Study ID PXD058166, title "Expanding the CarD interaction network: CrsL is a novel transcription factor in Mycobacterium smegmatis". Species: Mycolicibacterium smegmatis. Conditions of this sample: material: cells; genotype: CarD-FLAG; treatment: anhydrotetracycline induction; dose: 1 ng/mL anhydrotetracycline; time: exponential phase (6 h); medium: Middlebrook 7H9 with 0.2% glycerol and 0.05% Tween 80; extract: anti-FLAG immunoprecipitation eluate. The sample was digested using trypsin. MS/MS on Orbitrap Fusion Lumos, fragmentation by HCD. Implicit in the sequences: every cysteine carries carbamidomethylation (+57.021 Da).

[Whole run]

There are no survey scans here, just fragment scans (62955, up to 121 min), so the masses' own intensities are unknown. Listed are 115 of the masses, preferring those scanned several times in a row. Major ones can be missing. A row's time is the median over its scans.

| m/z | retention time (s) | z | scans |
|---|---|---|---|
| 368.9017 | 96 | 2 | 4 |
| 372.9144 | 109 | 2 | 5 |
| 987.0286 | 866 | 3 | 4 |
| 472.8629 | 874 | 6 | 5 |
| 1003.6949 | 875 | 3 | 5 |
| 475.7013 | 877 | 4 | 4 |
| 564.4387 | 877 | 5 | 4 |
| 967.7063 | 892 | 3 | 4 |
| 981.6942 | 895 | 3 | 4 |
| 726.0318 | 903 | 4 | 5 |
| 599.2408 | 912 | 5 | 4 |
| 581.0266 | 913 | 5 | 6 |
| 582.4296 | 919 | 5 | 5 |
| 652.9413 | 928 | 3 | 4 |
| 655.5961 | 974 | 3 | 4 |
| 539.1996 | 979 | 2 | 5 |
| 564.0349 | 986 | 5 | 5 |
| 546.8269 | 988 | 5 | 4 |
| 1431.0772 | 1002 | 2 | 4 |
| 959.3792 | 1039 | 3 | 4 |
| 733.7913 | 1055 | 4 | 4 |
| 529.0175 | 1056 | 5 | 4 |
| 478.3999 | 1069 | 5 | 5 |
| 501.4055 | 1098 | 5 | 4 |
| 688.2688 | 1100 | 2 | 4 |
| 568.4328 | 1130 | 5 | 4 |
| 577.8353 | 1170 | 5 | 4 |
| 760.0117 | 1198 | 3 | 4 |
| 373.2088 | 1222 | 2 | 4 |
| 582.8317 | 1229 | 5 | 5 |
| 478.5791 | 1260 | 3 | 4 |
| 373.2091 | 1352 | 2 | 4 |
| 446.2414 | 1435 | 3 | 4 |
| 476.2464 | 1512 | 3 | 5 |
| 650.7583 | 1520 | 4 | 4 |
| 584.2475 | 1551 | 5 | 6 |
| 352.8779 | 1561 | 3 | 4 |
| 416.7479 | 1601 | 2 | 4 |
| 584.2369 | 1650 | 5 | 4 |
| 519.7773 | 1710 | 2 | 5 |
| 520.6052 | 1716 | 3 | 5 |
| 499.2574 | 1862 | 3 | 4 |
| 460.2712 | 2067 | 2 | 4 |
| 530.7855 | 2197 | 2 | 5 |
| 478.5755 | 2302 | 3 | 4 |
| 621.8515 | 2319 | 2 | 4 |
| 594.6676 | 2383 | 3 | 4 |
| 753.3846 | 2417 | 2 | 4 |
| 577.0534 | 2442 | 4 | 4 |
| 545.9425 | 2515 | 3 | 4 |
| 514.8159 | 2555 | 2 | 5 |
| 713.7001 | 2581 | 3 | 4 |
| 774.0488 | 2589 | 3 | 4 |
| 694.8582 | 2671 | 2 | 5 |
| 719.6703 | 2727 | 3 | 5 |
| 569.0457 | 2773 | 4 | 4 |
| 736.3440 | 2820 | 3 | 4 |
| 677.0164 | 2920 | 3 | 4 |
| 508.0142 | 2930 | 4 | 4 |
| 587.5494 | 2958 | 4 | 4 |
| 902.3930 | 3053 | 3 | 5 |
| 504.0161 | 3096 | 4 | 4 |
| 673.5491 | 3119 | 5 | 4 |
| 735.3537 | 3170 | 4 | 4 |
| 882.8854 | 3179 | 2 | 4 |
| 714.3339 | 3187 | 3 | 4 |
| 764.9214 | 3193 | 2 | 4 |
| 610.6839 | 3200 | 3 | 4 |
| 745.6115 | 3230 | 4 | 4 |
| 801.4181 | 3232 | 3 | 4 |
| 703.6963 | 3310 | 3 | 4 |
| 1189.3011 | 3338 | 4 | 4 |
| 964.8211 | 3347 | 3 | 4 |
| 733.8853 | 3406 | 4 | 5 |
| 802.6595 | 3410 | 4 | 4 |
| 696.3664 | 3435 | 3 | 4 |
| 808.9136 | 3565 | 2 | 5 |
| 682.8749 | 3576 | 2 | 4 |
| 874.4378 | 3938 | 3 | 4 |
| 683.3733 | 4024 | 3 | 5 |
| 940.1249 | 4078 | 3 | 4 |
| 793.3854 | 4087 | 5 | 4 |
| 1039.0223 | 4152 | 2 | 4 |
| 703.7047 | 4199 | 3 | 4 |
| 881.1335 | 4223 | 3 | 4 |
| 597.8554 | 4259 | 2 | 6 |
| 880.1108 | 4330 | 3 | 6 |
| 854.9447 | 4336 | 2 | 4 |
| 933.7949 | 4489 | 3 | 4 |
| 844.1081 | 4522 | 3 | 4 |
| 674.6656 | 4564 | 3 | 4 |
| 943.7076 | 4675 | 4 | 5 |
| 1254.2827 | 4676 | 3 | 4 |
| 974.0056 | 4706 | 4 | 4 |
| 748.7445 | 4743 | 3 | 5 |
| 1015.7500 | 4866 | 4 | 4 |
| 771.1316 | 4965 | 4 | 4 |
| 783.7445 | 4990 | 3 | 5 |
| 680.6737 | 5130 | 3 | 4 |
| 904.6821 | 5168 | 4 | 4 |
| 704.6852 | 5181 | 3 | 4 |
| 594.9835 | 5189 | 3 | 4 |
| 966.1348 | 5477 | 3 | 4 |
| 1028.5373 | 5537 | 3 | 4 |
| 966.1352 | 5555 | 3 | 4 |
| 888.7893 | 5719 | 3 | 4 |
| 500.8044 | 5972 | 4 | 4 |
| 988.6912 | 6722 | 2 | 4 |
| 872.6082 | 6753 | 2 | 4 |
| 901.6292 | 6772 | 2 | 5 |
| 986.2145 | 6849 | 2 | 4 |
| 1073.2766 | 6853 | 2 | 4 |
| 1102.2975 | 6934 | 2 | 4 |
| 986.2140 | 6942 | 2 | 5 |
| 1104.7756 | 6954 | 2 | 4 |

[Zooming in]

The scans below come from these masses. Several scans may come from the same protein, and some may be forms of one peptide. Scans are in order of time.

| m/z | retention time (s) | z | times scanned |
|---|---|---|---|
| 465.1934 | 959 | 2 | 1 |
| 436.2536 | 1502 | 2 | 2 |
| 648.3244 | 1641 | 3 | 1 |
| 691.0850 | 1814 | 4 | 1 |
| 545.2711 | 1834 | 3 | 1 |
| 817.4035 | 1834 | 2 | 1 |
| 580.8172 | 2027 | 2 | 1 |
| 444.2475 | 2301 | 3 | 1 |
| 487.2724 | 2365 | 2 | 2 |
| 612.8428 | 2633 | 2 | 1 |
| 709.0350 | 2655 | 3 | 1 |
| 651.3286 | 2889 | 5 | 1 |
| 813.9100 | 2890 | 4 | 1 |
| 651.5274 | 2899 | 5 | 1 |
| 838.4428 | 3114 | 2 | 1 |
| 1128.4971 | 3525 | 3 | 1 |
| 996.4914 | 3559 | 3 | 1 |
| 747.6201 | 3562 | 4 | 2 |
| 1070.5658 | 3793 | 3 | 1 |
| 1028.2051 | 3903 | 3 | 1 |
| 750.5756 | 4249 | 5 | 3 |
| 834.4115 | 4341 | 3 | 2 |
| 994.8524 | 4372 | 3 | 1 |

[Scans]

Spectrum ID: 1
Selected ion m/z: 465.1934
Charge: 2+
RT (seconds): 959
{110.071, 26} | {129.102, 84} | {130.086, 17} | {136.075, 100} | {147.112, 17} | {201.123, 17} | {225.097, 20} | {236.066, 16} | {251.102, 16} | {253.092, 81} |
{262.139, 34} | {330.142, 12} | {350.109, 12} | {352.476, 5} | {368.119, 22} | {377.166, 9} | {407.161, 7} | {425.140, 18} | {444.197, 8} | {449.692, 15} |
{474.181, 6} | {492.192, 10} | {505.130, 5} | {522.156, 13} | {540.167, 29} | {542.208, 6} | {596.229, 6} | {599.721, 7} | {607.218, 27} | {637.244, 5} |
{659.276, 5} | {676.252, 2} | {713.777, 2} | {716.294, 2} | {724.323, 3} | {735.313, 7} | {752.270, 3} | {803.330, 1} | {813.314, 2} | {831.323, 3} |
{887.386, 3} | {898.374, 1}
Peptide matches: not identified

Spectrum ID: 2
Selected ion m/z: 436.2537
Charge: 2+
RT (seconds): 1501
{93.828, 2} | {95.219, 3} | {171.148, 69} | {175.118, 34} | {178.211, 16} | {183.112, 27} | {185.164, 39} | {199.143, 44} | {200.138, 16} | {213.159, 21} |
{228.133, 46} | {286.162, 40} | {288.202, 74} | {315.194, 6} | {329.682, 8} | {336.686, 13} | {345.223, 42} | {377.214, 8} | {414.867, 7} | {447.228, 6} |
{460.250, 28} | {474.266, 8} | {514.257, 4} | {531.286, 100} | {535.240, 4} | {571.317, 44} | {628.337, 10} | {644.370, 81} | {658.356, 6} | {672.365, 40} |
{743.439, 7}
Peptide matches:
  GAVLADVAR 95%
From: DoxX (MSMEI_3172, I7FDP6)
Labelled peaks:
y1 175.118
y3 345.223
y4 460.250
y5 531.286
y6 644.370
y7 743.439
b3 228.133
y5-NH3 514.257
a3 200.138
int(VL-CO) 185.164
int(VL) 213.159

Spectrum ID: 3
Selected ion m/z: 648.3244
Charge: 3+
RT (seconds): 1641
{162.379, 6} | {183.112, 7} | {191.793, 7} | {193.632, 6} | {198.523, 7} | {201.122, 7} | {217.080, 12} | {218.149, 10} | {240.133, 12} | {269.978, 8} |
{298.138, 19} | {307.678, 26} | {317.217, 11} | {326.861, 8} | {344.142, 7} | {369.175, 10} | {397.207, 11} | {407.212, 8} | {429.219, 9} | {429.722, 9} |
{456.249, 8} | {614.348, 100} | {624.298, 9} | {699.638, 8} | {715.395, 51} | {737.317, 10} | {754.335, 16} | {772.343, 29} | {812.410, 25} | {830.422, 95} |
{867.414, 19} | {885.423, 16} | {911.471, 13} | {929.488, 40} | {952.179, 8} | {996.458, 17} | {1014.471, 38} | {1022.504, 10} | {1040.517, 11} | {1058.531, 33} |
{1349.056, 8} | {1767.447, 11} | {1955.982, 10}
Peptide matches:
  EKAEEQGLEVDTPAEVAK 90%
From: Ketol-acid reductoisomerase (NADP(+)) (ilvC, A0QUX8)
Labelled peaks:
y2 218.149
y3 317.217
y6 614.348
y6++ 307.678
y7 715.395
y8 830.422
y9 929.488
y10 1058.531
b7 772.343
b8 885.423
b9 1014.471
y2-NH3 201.122
y8-H2O 812.410
y10-H2O 1040.517
b2-H2O 240.133
b7-H2O 754.335
b8-H2O 867.414
b9-H2O 996.458
int(DT) 217.080
int(PAE) 298.138
int(EVD) 344.142
int(PAEV) 397.207

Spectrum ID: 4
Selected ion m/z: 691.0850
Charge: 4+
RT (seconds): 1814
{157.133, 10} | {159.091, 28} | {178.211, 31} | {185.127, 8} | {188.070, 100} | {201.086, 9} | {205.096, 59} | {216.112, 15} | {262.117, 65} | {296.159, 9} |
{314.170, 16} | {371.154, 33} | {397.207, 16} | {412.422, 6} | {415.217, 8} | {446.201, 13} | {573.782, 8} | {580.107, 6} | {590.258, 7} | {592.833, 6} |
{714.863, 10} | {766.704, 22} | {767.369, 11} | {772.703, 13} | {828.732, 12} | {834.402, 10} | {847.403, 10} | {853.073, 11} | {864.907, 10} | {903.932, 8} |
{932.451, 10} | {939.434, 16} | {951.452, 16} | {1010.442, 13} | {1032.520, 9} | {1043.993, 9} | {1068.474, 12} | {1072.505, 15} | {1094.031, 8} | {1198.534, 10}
Peptide matches:
  EALTPGHDKTPAQVDADAKPASDPSGW 60%
  something unlisted 40%
From: Conserved transmembrane protein (MSMEI_6022, I7GG68), if the peptide is right
Labelled peaks:
y1 205.096
y2 262.117
y4 446.201
b2 201.086
b3 314.170
b4 415.217
b23+++ 772.703
b26+++ 853.073
b3-H2O 296.159
b4-H2O 397.207
b9-NH3 932.451
b17-H2O++ 864.907
int(AL-CO) 157.133
int(AL) 185.127
int(PASD) 371.154
imm. W 159.091

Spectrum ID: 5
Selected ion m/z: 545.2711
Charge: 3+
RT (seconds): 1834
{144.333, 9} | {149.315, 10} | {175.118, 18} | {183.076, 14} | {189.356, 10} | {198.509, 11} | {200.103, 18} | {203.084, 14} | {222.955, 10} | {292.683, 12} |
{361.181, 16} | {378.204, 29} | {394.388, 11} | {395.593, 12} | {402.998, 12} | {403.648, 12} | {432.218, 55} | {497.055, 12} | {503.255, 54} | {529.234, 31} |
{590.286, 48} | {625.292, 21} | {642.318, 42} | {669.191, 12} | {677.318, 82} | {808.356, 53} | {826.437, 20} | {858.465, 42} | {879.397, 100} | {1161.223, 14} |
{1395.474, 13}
Peptide matches:
  AQGSGQIIAMSSAAGER 99%
From: Decaprenylphosphoryl-2-keto-beta-D-erythro-pentose reductase (dprE2, A0R610)
Labelled peaks:
y1 175.118
y3 361.181
y4 432.218
y5 503.255
y6 590.286
y7 677.318
y8 808.356
y9 879.397
b2 200.103
b6 529.234
b7 642.318
b9 826.437
b2-NH3 183.076
b7-NH3 625.292
int(AM) 203.084

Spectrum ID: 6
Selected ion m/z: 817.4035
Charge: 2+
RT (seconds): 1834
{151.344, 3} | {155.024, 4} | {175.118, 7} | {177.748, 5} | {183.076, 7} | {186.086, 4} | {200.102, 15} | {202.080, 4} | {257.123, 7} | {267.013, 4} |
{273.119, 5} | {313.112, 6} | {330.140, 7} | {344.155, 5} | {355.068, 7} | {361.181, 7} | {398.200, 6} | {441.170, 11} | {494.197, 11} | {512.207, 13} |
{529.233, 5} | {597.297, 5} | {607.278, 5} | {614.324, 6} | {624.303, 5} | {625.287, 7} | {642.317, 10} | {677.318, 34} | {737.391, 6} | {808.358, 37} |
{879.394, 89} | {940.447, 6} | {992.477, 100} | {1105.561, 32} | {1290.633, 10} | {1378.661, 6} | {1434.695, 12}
Same neutral mass as scan 5, at another charge and at about the same time. Shared peaks include scan 5's b2, b6, b7, y1, y3, y7, y8 and y9.
Peptide matches:
  AQGSGQIIAMSSAAGER 99%
From: Decaprenylphosphoryl-2-keto-beta-D-erythro-pentose reductase (dprE2, A0R610)
Labelled peaks:
y1 175.118
y3 361.181
y7 677.318
y8 808.358
y9 879.394
y10 992.477
y11 1105.561
y13 1290.633
y15 1434.695
b2 200.102
b3 257.123
b4 344.155
b6 529.233
b7 642.317
b2-NH3 183.076
b6-NH3 512.207
b7-H2O 624.303
b7-NH3 625.287
b8-H2O 737.391
b10-NH3 940.447
a7 614.324
int(QG) 186.086
int(GSG) 202.080
int(QGS) 273.119
int(QGSG) 330.140

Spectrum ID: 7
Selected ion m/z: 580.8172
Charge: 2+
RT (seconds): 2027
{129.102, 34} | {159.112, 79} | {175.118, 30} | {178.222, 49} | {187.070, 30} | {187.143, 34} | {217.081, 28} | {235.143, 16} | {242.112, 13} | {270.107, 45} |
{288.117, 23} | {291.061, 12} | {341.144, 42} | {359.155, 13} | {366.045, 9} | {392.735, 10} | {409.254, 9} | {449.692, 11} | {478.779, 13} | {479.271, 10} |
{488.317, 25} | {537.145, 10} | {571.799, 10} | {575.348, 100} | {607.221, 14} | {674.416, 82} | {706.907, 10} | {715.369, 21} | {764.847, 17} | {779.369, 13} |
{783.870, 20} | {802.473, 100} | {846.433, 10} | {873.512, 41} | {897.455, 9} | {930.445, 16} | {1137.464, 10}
Peptide matches:
  DATAQVSTLVR 99%
From: Conserved transmembrane protein (MSMEI_6022, I7GG68)
Labelled peaks:
y1 175.118
y4 488.317
y5 575.348
y6 674.416
y7 802.473
y8 873.512
b2 187.070
b3 288.117
b4 359.155
y7-H2O++ 392.735
y9-H2O++ 478.779
y9-NH3++ 479.271
b3-H2O 270.107
b4-H2O 341.144

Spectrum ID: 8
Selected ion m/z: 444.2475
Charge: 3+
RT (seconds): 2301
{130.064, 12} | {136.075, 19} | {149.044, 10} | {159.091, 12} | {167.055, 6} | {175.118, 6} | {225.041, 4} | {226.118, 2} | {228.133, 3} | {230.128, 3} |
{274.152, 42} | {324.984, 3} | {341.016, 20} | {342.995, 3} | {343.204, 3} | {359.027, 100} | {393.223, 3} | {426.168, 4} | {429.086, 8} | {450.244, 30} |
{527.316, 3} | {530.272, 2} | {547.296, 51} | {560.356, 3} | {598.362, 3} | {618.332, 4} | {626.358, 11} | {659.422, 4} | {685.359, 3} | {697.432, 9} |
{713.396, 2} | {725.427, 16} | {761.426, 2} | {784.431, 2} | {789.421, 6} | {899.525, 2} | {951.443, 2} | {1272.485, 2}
Peptide matches:
  GKELVWAPGAFR 99%
From: Decaprenylphosphoryl-2-keto-beta-D-erythro-pentose reductase (dprE2, A0R610)
Labelled peaks:
y1 175.118
y3 393.223
y4 450.244
y5 547.296
y5++ 274.152
y6 618.332
b5 527.316
b6 713.396
b7 784.431
y5-NH3 530.272
int(APG) 226.118
imm. W 159.091

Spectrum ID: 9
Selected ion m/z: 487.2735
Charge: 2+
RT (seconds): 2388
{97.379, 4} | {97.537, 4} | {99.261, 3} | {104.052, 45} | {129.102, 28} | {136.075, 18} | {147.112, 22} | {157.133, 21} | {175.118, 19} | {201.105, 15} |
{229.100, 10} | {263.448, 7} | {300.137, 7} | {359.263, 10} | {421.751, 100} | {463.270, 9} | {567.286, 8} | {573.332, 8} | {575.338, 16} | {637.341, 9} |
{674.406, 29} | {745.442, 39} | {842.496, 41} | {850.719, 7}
Peptide matches:
  MPAVTDLVK 99%
From: Chaperone protein DnaK (dnaK, A0QQC8)
Labelled peaks:
y1 147.112
y3 359.263
y5 575.338
y6 674.406
y7 745.442
y8 842.496
y8++ 421.751
b2 229.100
b3 300.137
y1-H2O 129.102
a2 201.105
imm. M 104.052

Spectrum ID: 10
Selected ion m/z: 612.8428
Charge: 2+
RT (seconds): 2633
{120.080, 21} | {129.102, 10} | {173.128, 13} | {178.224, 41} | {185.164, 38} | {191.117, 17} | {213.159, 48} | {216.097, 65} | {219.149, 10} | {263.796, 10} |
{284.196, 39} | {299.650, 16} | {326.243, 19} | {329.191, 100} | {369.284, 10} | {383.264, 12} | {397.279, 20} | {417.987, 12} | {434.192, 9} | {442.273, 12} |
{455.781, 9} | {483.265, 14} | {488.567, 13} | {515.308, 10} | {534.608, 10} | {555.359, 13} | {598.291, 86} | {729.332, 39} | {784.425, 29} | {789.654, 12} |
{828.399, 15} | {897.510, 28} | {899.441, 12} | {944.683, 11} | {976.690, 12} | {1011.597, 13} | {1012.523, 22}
Peptide matches:
  IVLAVMPGDPGR 99%
From: Decaprenylphosphoryl-2-keto-beta-D-erythro-pentose reductase (dprE2, A0R610)
Labelled peaks:
y3 329.191
y6 598.291
y6++ 299.650
y7 729.332
y8 828.399
y9 899.441
y10 1012.523
b2 213.159
b3 326.243
b4 397.279
a2 185.164
a4 369.284
int(VLA) 284.196
int(VLAV) 383.264

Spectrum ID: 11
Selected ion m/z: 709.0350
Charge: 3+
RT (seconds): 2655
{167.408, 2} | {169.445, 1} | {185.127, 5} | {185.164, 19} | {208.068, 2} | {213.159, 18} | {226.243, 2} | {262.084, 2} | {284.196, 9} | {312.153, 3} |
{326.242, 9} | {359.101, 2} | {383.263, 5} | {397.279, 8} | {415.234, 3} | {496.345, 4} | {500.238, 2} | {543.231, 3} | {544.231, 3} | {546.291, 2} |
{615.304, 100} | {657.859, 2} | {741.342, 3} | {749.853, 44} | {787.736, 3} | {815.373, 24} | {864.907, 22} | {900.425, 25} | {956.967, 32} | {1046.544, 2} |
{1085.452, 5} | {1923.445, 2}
Compared with scan 10, this peptide measures about 900.41 Da heavier. Recurring here: scan 10's b2, b3 and b4. Shifted by that mass, divided by the ion's charge: scan 10's y6++ to 749.853 (y14++ here).
Peptide matches:
  IVLAVMPGDPGRDAAVEQMR 90%
From: Decaprenylphosphoryl-2-keto-beta-D-erythro-pentose reductase (dprE2, A0R610)
Labelled peaks:
y11++ 615.304
y14++ 749.853
y15++ 815.373
y16++ 864.907
y17++ 900.425
y18++ 956.967
b2 213.159
b3 326.242
b4 397.279
b5 496.345
y14-NH3++ 741.342
a2 185.164
int(LA) 185.127
int(VLA) 284.196
int(VLAV) 383.263
int(LAVM) 415.234

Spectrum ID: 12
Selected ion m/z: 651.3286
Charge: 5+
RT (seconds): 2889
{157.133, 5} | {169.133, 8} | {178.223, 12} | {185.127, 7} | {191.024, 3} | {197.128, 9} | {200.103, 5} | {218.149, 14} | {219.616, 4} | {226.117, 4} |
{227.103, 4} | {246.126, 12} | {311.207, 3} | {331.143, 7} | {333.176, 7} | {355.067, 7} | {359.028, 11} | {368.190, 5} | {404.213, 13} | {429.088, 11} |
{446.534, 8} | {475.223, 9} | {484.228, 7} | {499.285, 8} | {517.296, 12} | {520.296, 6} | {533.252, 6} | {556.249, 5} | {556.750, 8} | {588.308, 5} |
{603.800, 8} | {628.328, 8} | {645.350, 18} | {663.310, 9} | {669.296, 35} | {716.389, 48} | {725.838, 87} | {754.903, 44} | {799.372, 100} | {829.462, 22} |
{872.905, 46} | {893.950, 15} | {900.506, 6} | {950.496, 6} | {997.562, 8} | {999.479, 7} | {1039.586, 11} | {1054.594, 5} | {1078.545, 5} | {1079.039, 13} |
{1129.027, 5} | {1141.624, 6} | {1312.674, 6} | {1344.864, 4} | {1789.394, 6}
Peptide matches:
  HKAVCRDEDPELFFPVGNSGPALAQIADAK 99%
From: Transcriptional regulator WhiB (whiB1, I7F9Y2)
Labelled peaks:
y2 218.149
y3 333.176
y4 404.213
y5 517.296
y6 645.350
y7 716.389
y9 900.506
y10 997.562
y10++ 499.285
y11 1054.594
y12 1141.624
y13++ 628.328
y14 1312.674
y16++ 754.903
b9++ 556.249
b11++ 669.296
b11+++ 446.534
b12++ 725.838
b12+++ 484.228
b13++ 799.372
b13+++ 533.252
b14++ 872.905
b17++ 999.479
b6-NH3++ 368.190
int(AL-CO) 157.133
int(PV-CO) 169.133
int(AL) 185.127
int(PV) 197.128
int(AQ) 200.103
int(GPA) 226.117
int(PE) 227.103
int(AVC) 331.143

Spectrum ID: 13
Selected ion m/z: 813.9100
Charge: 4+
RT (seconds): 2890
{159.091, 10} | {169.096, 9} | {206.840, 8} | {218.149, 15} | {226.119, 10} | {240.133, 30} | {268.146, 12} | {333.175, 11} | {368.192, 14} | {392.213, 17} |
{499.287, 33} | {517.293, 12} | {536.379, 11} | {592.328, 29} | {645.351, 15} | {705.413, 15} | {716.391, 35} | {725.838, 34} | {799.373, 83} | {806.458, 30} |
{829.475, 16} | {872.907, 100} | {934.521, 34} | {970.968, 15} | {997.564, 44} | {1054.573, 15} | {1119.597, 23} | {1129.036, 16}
The same neutral mass as scan 12, at another charge and at about the same time. Recurring here: that scan's b14++, y2, y3, y5, y6, y7, y10 and y10++.
Peptide matches:
  HKAVCRDEDPELFFPVGNSGPALAQIADAK 90%
From: Transcriptional regulator WhiB (whiB1, I7F9Y2)
Labelled peaks:
y2 218.149
y3 333.175
y5 517.293
y6 645.351
y7 716.391
y8 829.475
y10 997.564
y10++ 499.287
b12++ 725.838
b13++ 799.373
b14++ 872.907
b16++ 970.968
b6-NH3++ 368.192
int(PA) 169.096
int(GPA) 226.119

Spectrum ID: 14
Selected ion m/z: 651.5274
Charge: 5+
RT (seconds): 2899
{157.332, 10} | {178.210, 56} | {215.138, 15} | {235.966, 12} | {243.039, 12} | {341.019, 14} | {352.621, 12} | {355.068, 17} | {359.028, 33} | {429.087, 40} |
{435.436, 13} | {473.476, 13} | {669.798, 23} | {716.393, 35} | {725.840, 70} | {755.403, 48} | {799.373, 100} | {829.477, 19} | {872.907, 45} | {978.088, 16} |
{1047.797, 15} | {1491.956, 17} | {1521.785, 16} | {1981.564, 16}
Peptide matches:
  HKAVCRDEDPELFFPVGNSGPALAQIADAK at M+1 30%
  HKAVCRDEDPELFFPVGN[+0.9840]SGPALAQIADAK 25%
  something unlisted 45%
From: Transcriptional regulator WhiB (whiB1, I7F9Y2), if the peptide is right
Labelled peaks, taking the likeliest candidate:
y7 716.393
y8 829.477
b12++ 725.840
b13++ 799.373
b14++ 872.907

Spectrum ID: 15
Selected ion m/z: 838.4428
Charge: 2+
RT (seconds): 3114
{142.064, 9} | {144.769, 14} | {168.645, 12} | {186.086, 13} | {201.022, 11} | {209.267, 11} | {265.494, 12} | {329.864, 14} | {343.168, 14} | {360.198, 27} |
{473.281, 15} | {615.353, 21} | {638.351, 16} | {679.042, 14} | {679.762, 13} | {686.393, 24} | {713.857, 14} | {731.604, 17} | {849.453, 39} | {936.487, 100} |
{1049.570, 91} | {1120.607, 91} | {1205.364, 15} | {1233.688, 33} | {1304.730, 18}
Peptide matches:
  GEGQALALSYAAAIGGAR 99%
From: Ketol-acid reductoisomerase (NADP(+)) (ilvC, A0QUX8)
Labelled peaks:
y4 360.198
y5 473.281
y7 615.353
y8 686.393
y9 849.453
y10 936.487
y11 1049.570
y12 1120.607
y13 1233.688
y14 1304.730
y4-NH3 343.168
int(GQ) 186.086

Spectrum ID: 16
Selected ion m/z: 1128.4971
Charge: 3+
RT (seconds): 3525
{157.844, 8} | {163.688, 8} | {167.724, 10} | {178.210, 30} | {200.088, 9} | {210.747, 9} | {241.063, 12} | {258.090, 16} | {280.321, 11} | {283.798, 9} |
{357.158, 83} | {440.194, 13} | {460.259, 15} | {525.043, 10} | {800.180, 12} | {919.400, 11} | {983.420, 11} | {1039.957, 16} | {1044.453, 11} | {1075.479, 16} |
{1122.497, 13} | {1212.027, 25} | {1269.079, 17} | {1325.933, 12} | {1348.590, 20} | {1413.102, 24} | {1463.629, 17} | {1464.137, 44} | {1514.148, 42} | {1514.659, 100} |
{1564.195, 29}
Peptide matches:
  CPVTTECLSWALESGQDAGVWGGMSEDERR 90%
From: Transcriptional regulator WhiB (whiB1, I7F9Y2)
Labelled peaks:
y3 460.259
y18++ 983.420
y19++ 1039.957
y20++ 1075.479
y22++ 1212.027
y24++ 1348.590
y25++ 1413.102
y26++ 1463.629
y27++ 1514.148
b2 258.090
b3 357.158
b4-H2O 440.194
precursor-H2O+++ 1122.497
y26++ isotope 1464.137
y27++ isotope 1514.659

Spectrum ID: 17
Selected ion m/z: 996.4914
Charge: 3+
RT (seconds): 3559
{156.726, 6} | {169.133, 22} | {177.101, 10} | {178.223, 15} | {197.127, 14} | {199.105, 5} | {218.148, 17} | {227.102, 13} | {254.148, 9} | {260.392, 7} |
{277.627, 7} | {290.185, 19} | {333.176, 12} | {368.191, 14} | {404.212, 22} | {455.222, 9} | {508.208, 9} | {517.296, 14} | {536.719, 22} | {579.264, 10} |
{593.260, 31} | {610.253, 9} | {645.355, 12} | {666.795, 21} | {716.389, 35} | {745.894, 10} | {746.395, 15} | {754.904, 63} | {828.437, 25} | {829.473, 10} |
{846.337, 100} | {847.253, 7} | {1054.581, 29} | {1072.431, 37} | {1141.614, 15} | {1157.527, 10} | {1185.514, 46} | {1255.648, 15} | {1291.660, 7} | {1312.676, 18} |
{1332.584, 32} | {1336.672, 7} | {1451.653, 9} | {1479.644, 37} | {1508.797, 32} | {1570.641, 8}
Relative to scan 12, this peptide measures about 265.15 Da lighter. The peaks in common include that scan's y4, y5, y6, y7, y11, y12, y14 and y16++. Moved by the same mass, divided by the ion's charge: that scan's b11++ to 536.719 (b9++ here), b12++ to 593.260 (b10++ here), b13++ to 666.795 (b11++ here).
Peptide matches:
  AVCRDEDPELFFPVGNSGPALAQIADAK 99%
From: Transcriptional regulator WhiB (whiB1, I7F9Y2)
Labelled peaks:
y2 218.148
y3 333.176
y4 404.212
y5 517.296
y6 645.355
y7 716.389
y8 829.473
y11 1054.581
y12 1141.614
y13 1255.648
y14 1312.676
y16 1508.797
y16++ 754.904
y17++ 828.437
b7 846.337
b9 1072.431
b9++ 536.719
b10 1185.514
b10++ 593.260
b11 1332.584
b11++ 666.795
b12 1479.644
y16-H2O++ 745.894
y16-NH3++ 746.395
a10 1157.527
a12 1451.653
int(PV-CO) 169.133
int(PV) 197.127
int(PE-CO) 199.105
int(PE) 227.102
int(PVG) 254.148
int(PVGN) 368.191
int(PVGNS) 455.222

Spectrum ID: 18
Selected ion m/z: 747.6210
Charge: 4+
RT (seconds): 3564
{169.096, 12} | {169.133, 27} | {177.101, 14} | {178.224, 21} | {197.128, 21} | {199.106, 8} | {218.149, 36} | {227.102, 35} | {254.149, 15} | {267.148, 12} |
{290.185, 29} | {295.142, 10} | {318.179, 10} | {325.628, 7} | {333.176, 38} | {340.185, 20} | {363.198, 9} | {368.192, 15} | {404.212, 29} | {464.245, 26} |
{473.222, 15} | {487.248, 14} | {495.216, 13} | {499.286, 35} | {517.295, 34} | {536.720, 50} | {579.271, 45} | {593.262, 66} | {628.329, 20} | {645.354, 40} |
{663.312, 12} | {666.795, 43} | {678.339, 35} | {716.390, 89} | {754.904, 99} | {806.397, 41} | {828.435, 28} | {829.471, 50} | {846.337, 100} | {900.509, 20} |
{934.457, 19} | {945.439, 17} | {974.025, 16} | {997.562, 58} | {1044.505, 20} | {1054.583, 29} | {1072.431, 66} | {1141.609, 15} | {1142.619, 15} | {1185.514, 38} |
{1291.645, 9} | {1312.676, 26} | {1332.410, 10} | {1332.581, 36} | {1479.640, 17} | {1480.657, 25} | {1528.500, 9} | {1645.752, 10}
Same neutral mass as scan 17, at another charge and at about the same time. The peaks in common include that scan's y6, y7, y8, y11, y12, y14, y16++ and y17++.
Peptide matches:
  AVCRDEDPELFFPVGNSGPALAQIADAK 99%
From: Transcriptional regulator WhiB (whiB1, I7F9Y2)
Labelled peaks:
y2 218.149
y3 333.176
y4 404.212
y5 517.295
y6 645.354
y7 716.390
y8 829.471
y9 900.509
y10 997.562
y10++ 499.286
y11 1054.583
y12 1141.609
y13++ 628.329
y14 1312.676
y16++ 754.904
y17++ 828.435
b7 846.337
b9 1072.431
b9++ 536.720
b10 1185.514
b10++ 593.262
b11 1332.581
b11++ 666.795
b12 1479.640
int(PA) 169.096
int(PV-CO) 169.133
int(PV) 197.128
int(PE-CO) 199.106
int(PE) 227.102
int(PVG) 254.149
int(FF-CO) 267.148
int(FF) 295.142
int(PEL) 340.185
int(PVGN) 368.192
y12 isotope 1142.619

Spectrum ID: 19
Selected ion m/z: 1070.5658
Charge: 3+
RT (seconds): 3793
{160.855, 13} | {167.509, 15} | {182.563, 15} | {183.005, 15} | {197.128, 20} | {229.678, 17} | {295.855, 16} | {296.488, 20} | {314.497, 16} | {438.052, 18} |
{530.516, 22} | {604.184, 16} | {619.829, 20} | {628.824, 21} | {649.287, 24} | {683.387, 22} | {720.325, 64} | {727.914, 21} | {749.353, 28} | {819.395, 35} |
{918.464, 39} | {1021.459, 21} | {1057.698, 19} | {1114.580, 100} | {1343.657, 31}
Peptide matches:
  ARAVGIDLGTTNSVVAVLEGGDPVVVANSEGSR 90%
From: Chaperone protein DnaK (dnaK, A0QQC8)
Labelled peaks:
y6 649.287
y7 720.325
y8 819.395
y9 918.464
y11 1114.580
y14 1343.657
b7 683.387
b13++ 628.824
b15++ 727.914
b13-H2O++ 619.829
int(PV) 197.128

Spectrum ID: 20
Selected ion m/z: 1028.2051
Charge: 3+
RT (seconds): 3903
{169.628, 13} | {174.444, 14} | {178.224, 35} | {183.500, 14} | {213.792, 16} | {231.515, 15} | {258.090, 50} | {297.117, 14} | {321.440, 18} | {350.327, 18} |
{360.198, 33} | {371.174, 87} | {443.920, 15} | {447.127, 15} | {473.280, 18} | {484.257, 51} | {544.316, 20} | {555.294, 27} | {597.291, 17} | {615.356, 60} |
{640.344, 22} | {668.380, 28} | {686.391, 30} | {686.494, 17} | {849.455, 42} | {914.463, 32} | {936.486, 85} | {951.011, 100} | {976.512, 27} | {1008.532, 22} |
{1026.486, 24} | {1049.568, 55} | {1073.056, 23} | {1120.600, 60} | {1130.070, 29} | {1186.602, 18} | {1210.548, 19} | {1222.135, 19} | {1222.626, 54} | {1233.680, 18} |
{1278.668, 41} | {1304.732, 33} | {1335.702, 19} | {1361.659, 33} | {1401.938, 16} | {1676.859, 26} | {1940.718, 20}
Compared with scan 15, this peptide measures about 1406.72 Da heavier. Shared peaks include scan 15's y7, y8, y9, y10, y11, y12, y13 and y14.
Peptide matches:
  GVPCLIAIDQDPKGEGQALALSYAAAIGGAR 99%
From: Ketol-acid reductoisomerase (NADP(+)) (ilvC, A0QUX8)
Labelled peaks:
y4 360.198
y5 473.280
y6 544.316
y7 615.356
y8 686.391
y9 849.455
y10 936.486
y11 1049.568
y12 1120.600
y13 1233.680
y14 1304.732
y20++ 951.011
y21++ 1008.532
y23++ 1130.070
y24++ 1186.602
y25++ 1222.135
y26++ 1278.668
b6 640.344
int(PC) 258.090
int(PCL) 371.174
int(PCLI) 484.257
int(PCLIA) 555.294
int(PCLIAI) 668.380

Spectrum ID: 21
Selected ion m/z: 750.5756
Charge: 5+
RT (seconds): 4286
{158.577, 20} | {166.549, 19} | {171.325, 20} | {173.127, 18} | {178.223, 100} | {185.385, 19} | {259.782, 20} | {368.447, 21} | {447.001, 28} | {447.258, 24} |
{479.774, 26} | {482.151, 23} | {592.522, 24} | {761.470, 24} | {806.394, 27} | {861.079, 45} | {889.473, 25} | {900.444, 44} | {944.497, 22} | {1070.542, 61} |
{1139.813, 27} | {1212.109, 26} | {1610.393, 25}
Peptide matches: none found

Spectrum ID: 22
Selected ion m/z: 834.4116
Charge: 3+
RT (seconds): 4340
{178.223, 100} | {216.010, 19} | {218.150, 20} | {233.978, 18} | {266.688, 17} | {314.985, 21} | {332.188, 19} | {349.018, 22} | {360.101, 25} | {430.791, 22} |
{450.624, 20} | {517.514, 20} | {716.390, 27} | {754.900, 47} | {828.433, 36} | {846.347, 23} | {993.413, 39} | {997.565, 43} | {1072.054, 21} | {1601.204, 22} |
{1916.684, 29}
Against scan 17, this peptide measures about 486.24 Da lighter. Shared peaks include scan 17's y2, y7, y16++ and y17++. Moved by the same mass: scan 17's b7 to 360.101 (b3 here), b11 to 846.347 (b7 here), b12 to 993.413 (b8 here).
Peptide matches:
  DEDPELFFPVGNSGPALAQIADAK 90%
From: Transcriptional regulator WhiB (whiB1, I7F9Y2)
Labelled peaks:
y2 218.150
y7 716.390
y10 997.565
y16++ 754.900
y17++ 828.433
b3 360.101
b7 846.347
b8 993.413

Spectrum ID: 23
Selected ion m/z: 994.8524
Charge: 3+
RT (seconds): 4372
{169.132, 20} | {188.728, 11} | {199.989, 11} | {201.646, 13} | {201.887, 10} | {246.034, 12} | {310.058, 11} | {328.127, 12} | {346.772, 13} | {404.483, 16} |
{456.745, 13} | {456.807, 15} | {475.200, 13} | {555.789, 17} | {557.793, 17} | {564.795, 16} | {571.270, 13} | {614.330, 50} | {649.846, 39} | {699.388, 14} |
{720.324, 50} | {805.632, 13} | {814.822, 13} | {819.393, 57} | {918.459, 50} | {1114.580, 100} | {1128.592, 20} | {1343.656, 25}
Against scan 19, the neutral mass is about 227.14 Da lighter. Recurring here: that scan's y7, y8, y9, y11 and y14.
Peptide matches:
  AVGIDLGTTNSVVAVLEGGDPVVVANSEGSR 60%
  something unlisted 40%
From: Chaperone protein DnaK (dnaK, A0QQC8), if the peptide is right
Labelled peaks:
y7 720.324
y8 819.393
y9 918.459
y11 1114.580
y11++ 557.793
y14 1343.656
b12 1128.592

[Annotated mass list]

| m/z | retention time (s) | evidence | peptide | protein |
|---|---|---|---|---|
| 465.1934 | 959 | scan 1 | unknown | - |
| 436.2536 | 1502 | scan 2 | GAVLADVAR | DoxX (I7FDP6) |
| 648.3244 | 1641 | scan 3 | EKAEEQGLEVDTPAEVAK | ilvC |
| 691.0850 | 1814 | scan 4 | EALTPGHDKTPAQVDADAKPASDPSGW (uncertain) | Conserved transmembrane protein (I7GG68), if the peptide is right |
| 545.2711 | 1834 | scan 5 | AQGSGQIIAMSSAAGER | dprE2 |
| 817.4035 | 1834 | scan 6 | AQGSGQIIAMSSAAGER | dprE2 |
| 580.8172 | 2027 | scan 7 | DATAQVSTLVR | Conserved transmembrane protein (I7GG68) |
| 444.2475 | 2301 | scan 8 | GKELVWAPGAFR | dprE2 |
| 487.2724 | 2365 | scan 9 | MPAVTDLVK | dnaK |
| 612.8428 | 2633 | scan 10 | IVLAVMPGDPGR | dprE2 |
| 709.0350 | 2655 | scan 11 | IVLAVMPGDPGRDAAVEQMR | dprE2 |
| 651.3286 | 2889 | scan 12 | HKAVCRDEDPELFFPVGNSGPALAQIADAK | whiB1 |
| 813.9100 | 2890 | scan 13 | HKAVCRDEDPELFFPVGNSGPALAQIADAK | whiB1 |
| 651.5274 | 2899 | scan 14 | HKAVCRDEDPELFFPVGNSGPALAQIADAK at M+1 (only a guess) | whiB1, if the peptide is right |
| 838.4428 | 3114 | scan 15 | GEGQALALSYAAAIGGAR | ilvC |
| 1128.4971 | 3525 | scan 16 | CPVTTECLSWALESGQDAGVWGGMSEDERR | whiB1 |
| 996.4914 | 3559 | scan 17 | AVCRDEDPELFFPVGNSGPALAQIADAK | whiB1 |
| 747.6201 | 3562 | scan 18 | AVCRDEDPELFFPVGNSGPALAQIADAK | whiB1 |
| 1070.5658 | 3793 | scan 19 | ARAVGIDLGTTNSVVAVLEGGDPVVVANSEGSR | dnaK |
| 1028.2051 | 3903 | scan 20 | GVPCLIAIDQDPKGEGQALALSYAAAIGGAR | ilvC |
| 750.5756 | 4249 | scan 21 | unknown | - |
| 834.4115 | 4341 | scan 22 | DEDPELFFPVGNSGPALAQIADAK | whiB1 |
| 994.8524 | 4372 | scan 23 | AVGIDLGTTNSVVAVLEGGDPVVVANSEGSR (uncertain) | dnaK, if the peptide is right |

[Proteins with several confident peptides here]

- Scans 3, 15 and 20: 3 peptides of Ketol-acid reductoisomerase (NADP(+)) (ilvC, A0QUX8). These scans cover residues 56-73 and 147-177 of its 337 residues.
- Scans 5, 6, 8, 10 and 11: 4 peptides of Decaprenylphosphoryl-2-keto-beta-D-erythro-pentose reductase (dprE2, A0R610). These scans cover residues 37-56, 136-152 and 224-235 of its 254 residues.
- Scans 9 and 19: 2 peptides of Chaperone protein DnaK (dnaK, A0QQC8). These scans cover residues 2-34 and 319-327 of its 622 residues. Scan 23 may belong here too.
- Scans 12, 13, 16, 17, 18 and 22: 4 peptides of Transcriptional regulator WhiB (whiB1, I7F9Y2). These scans cover residues 5-34 and 40-69 of its 84 residues. Scan 14 may belong here too.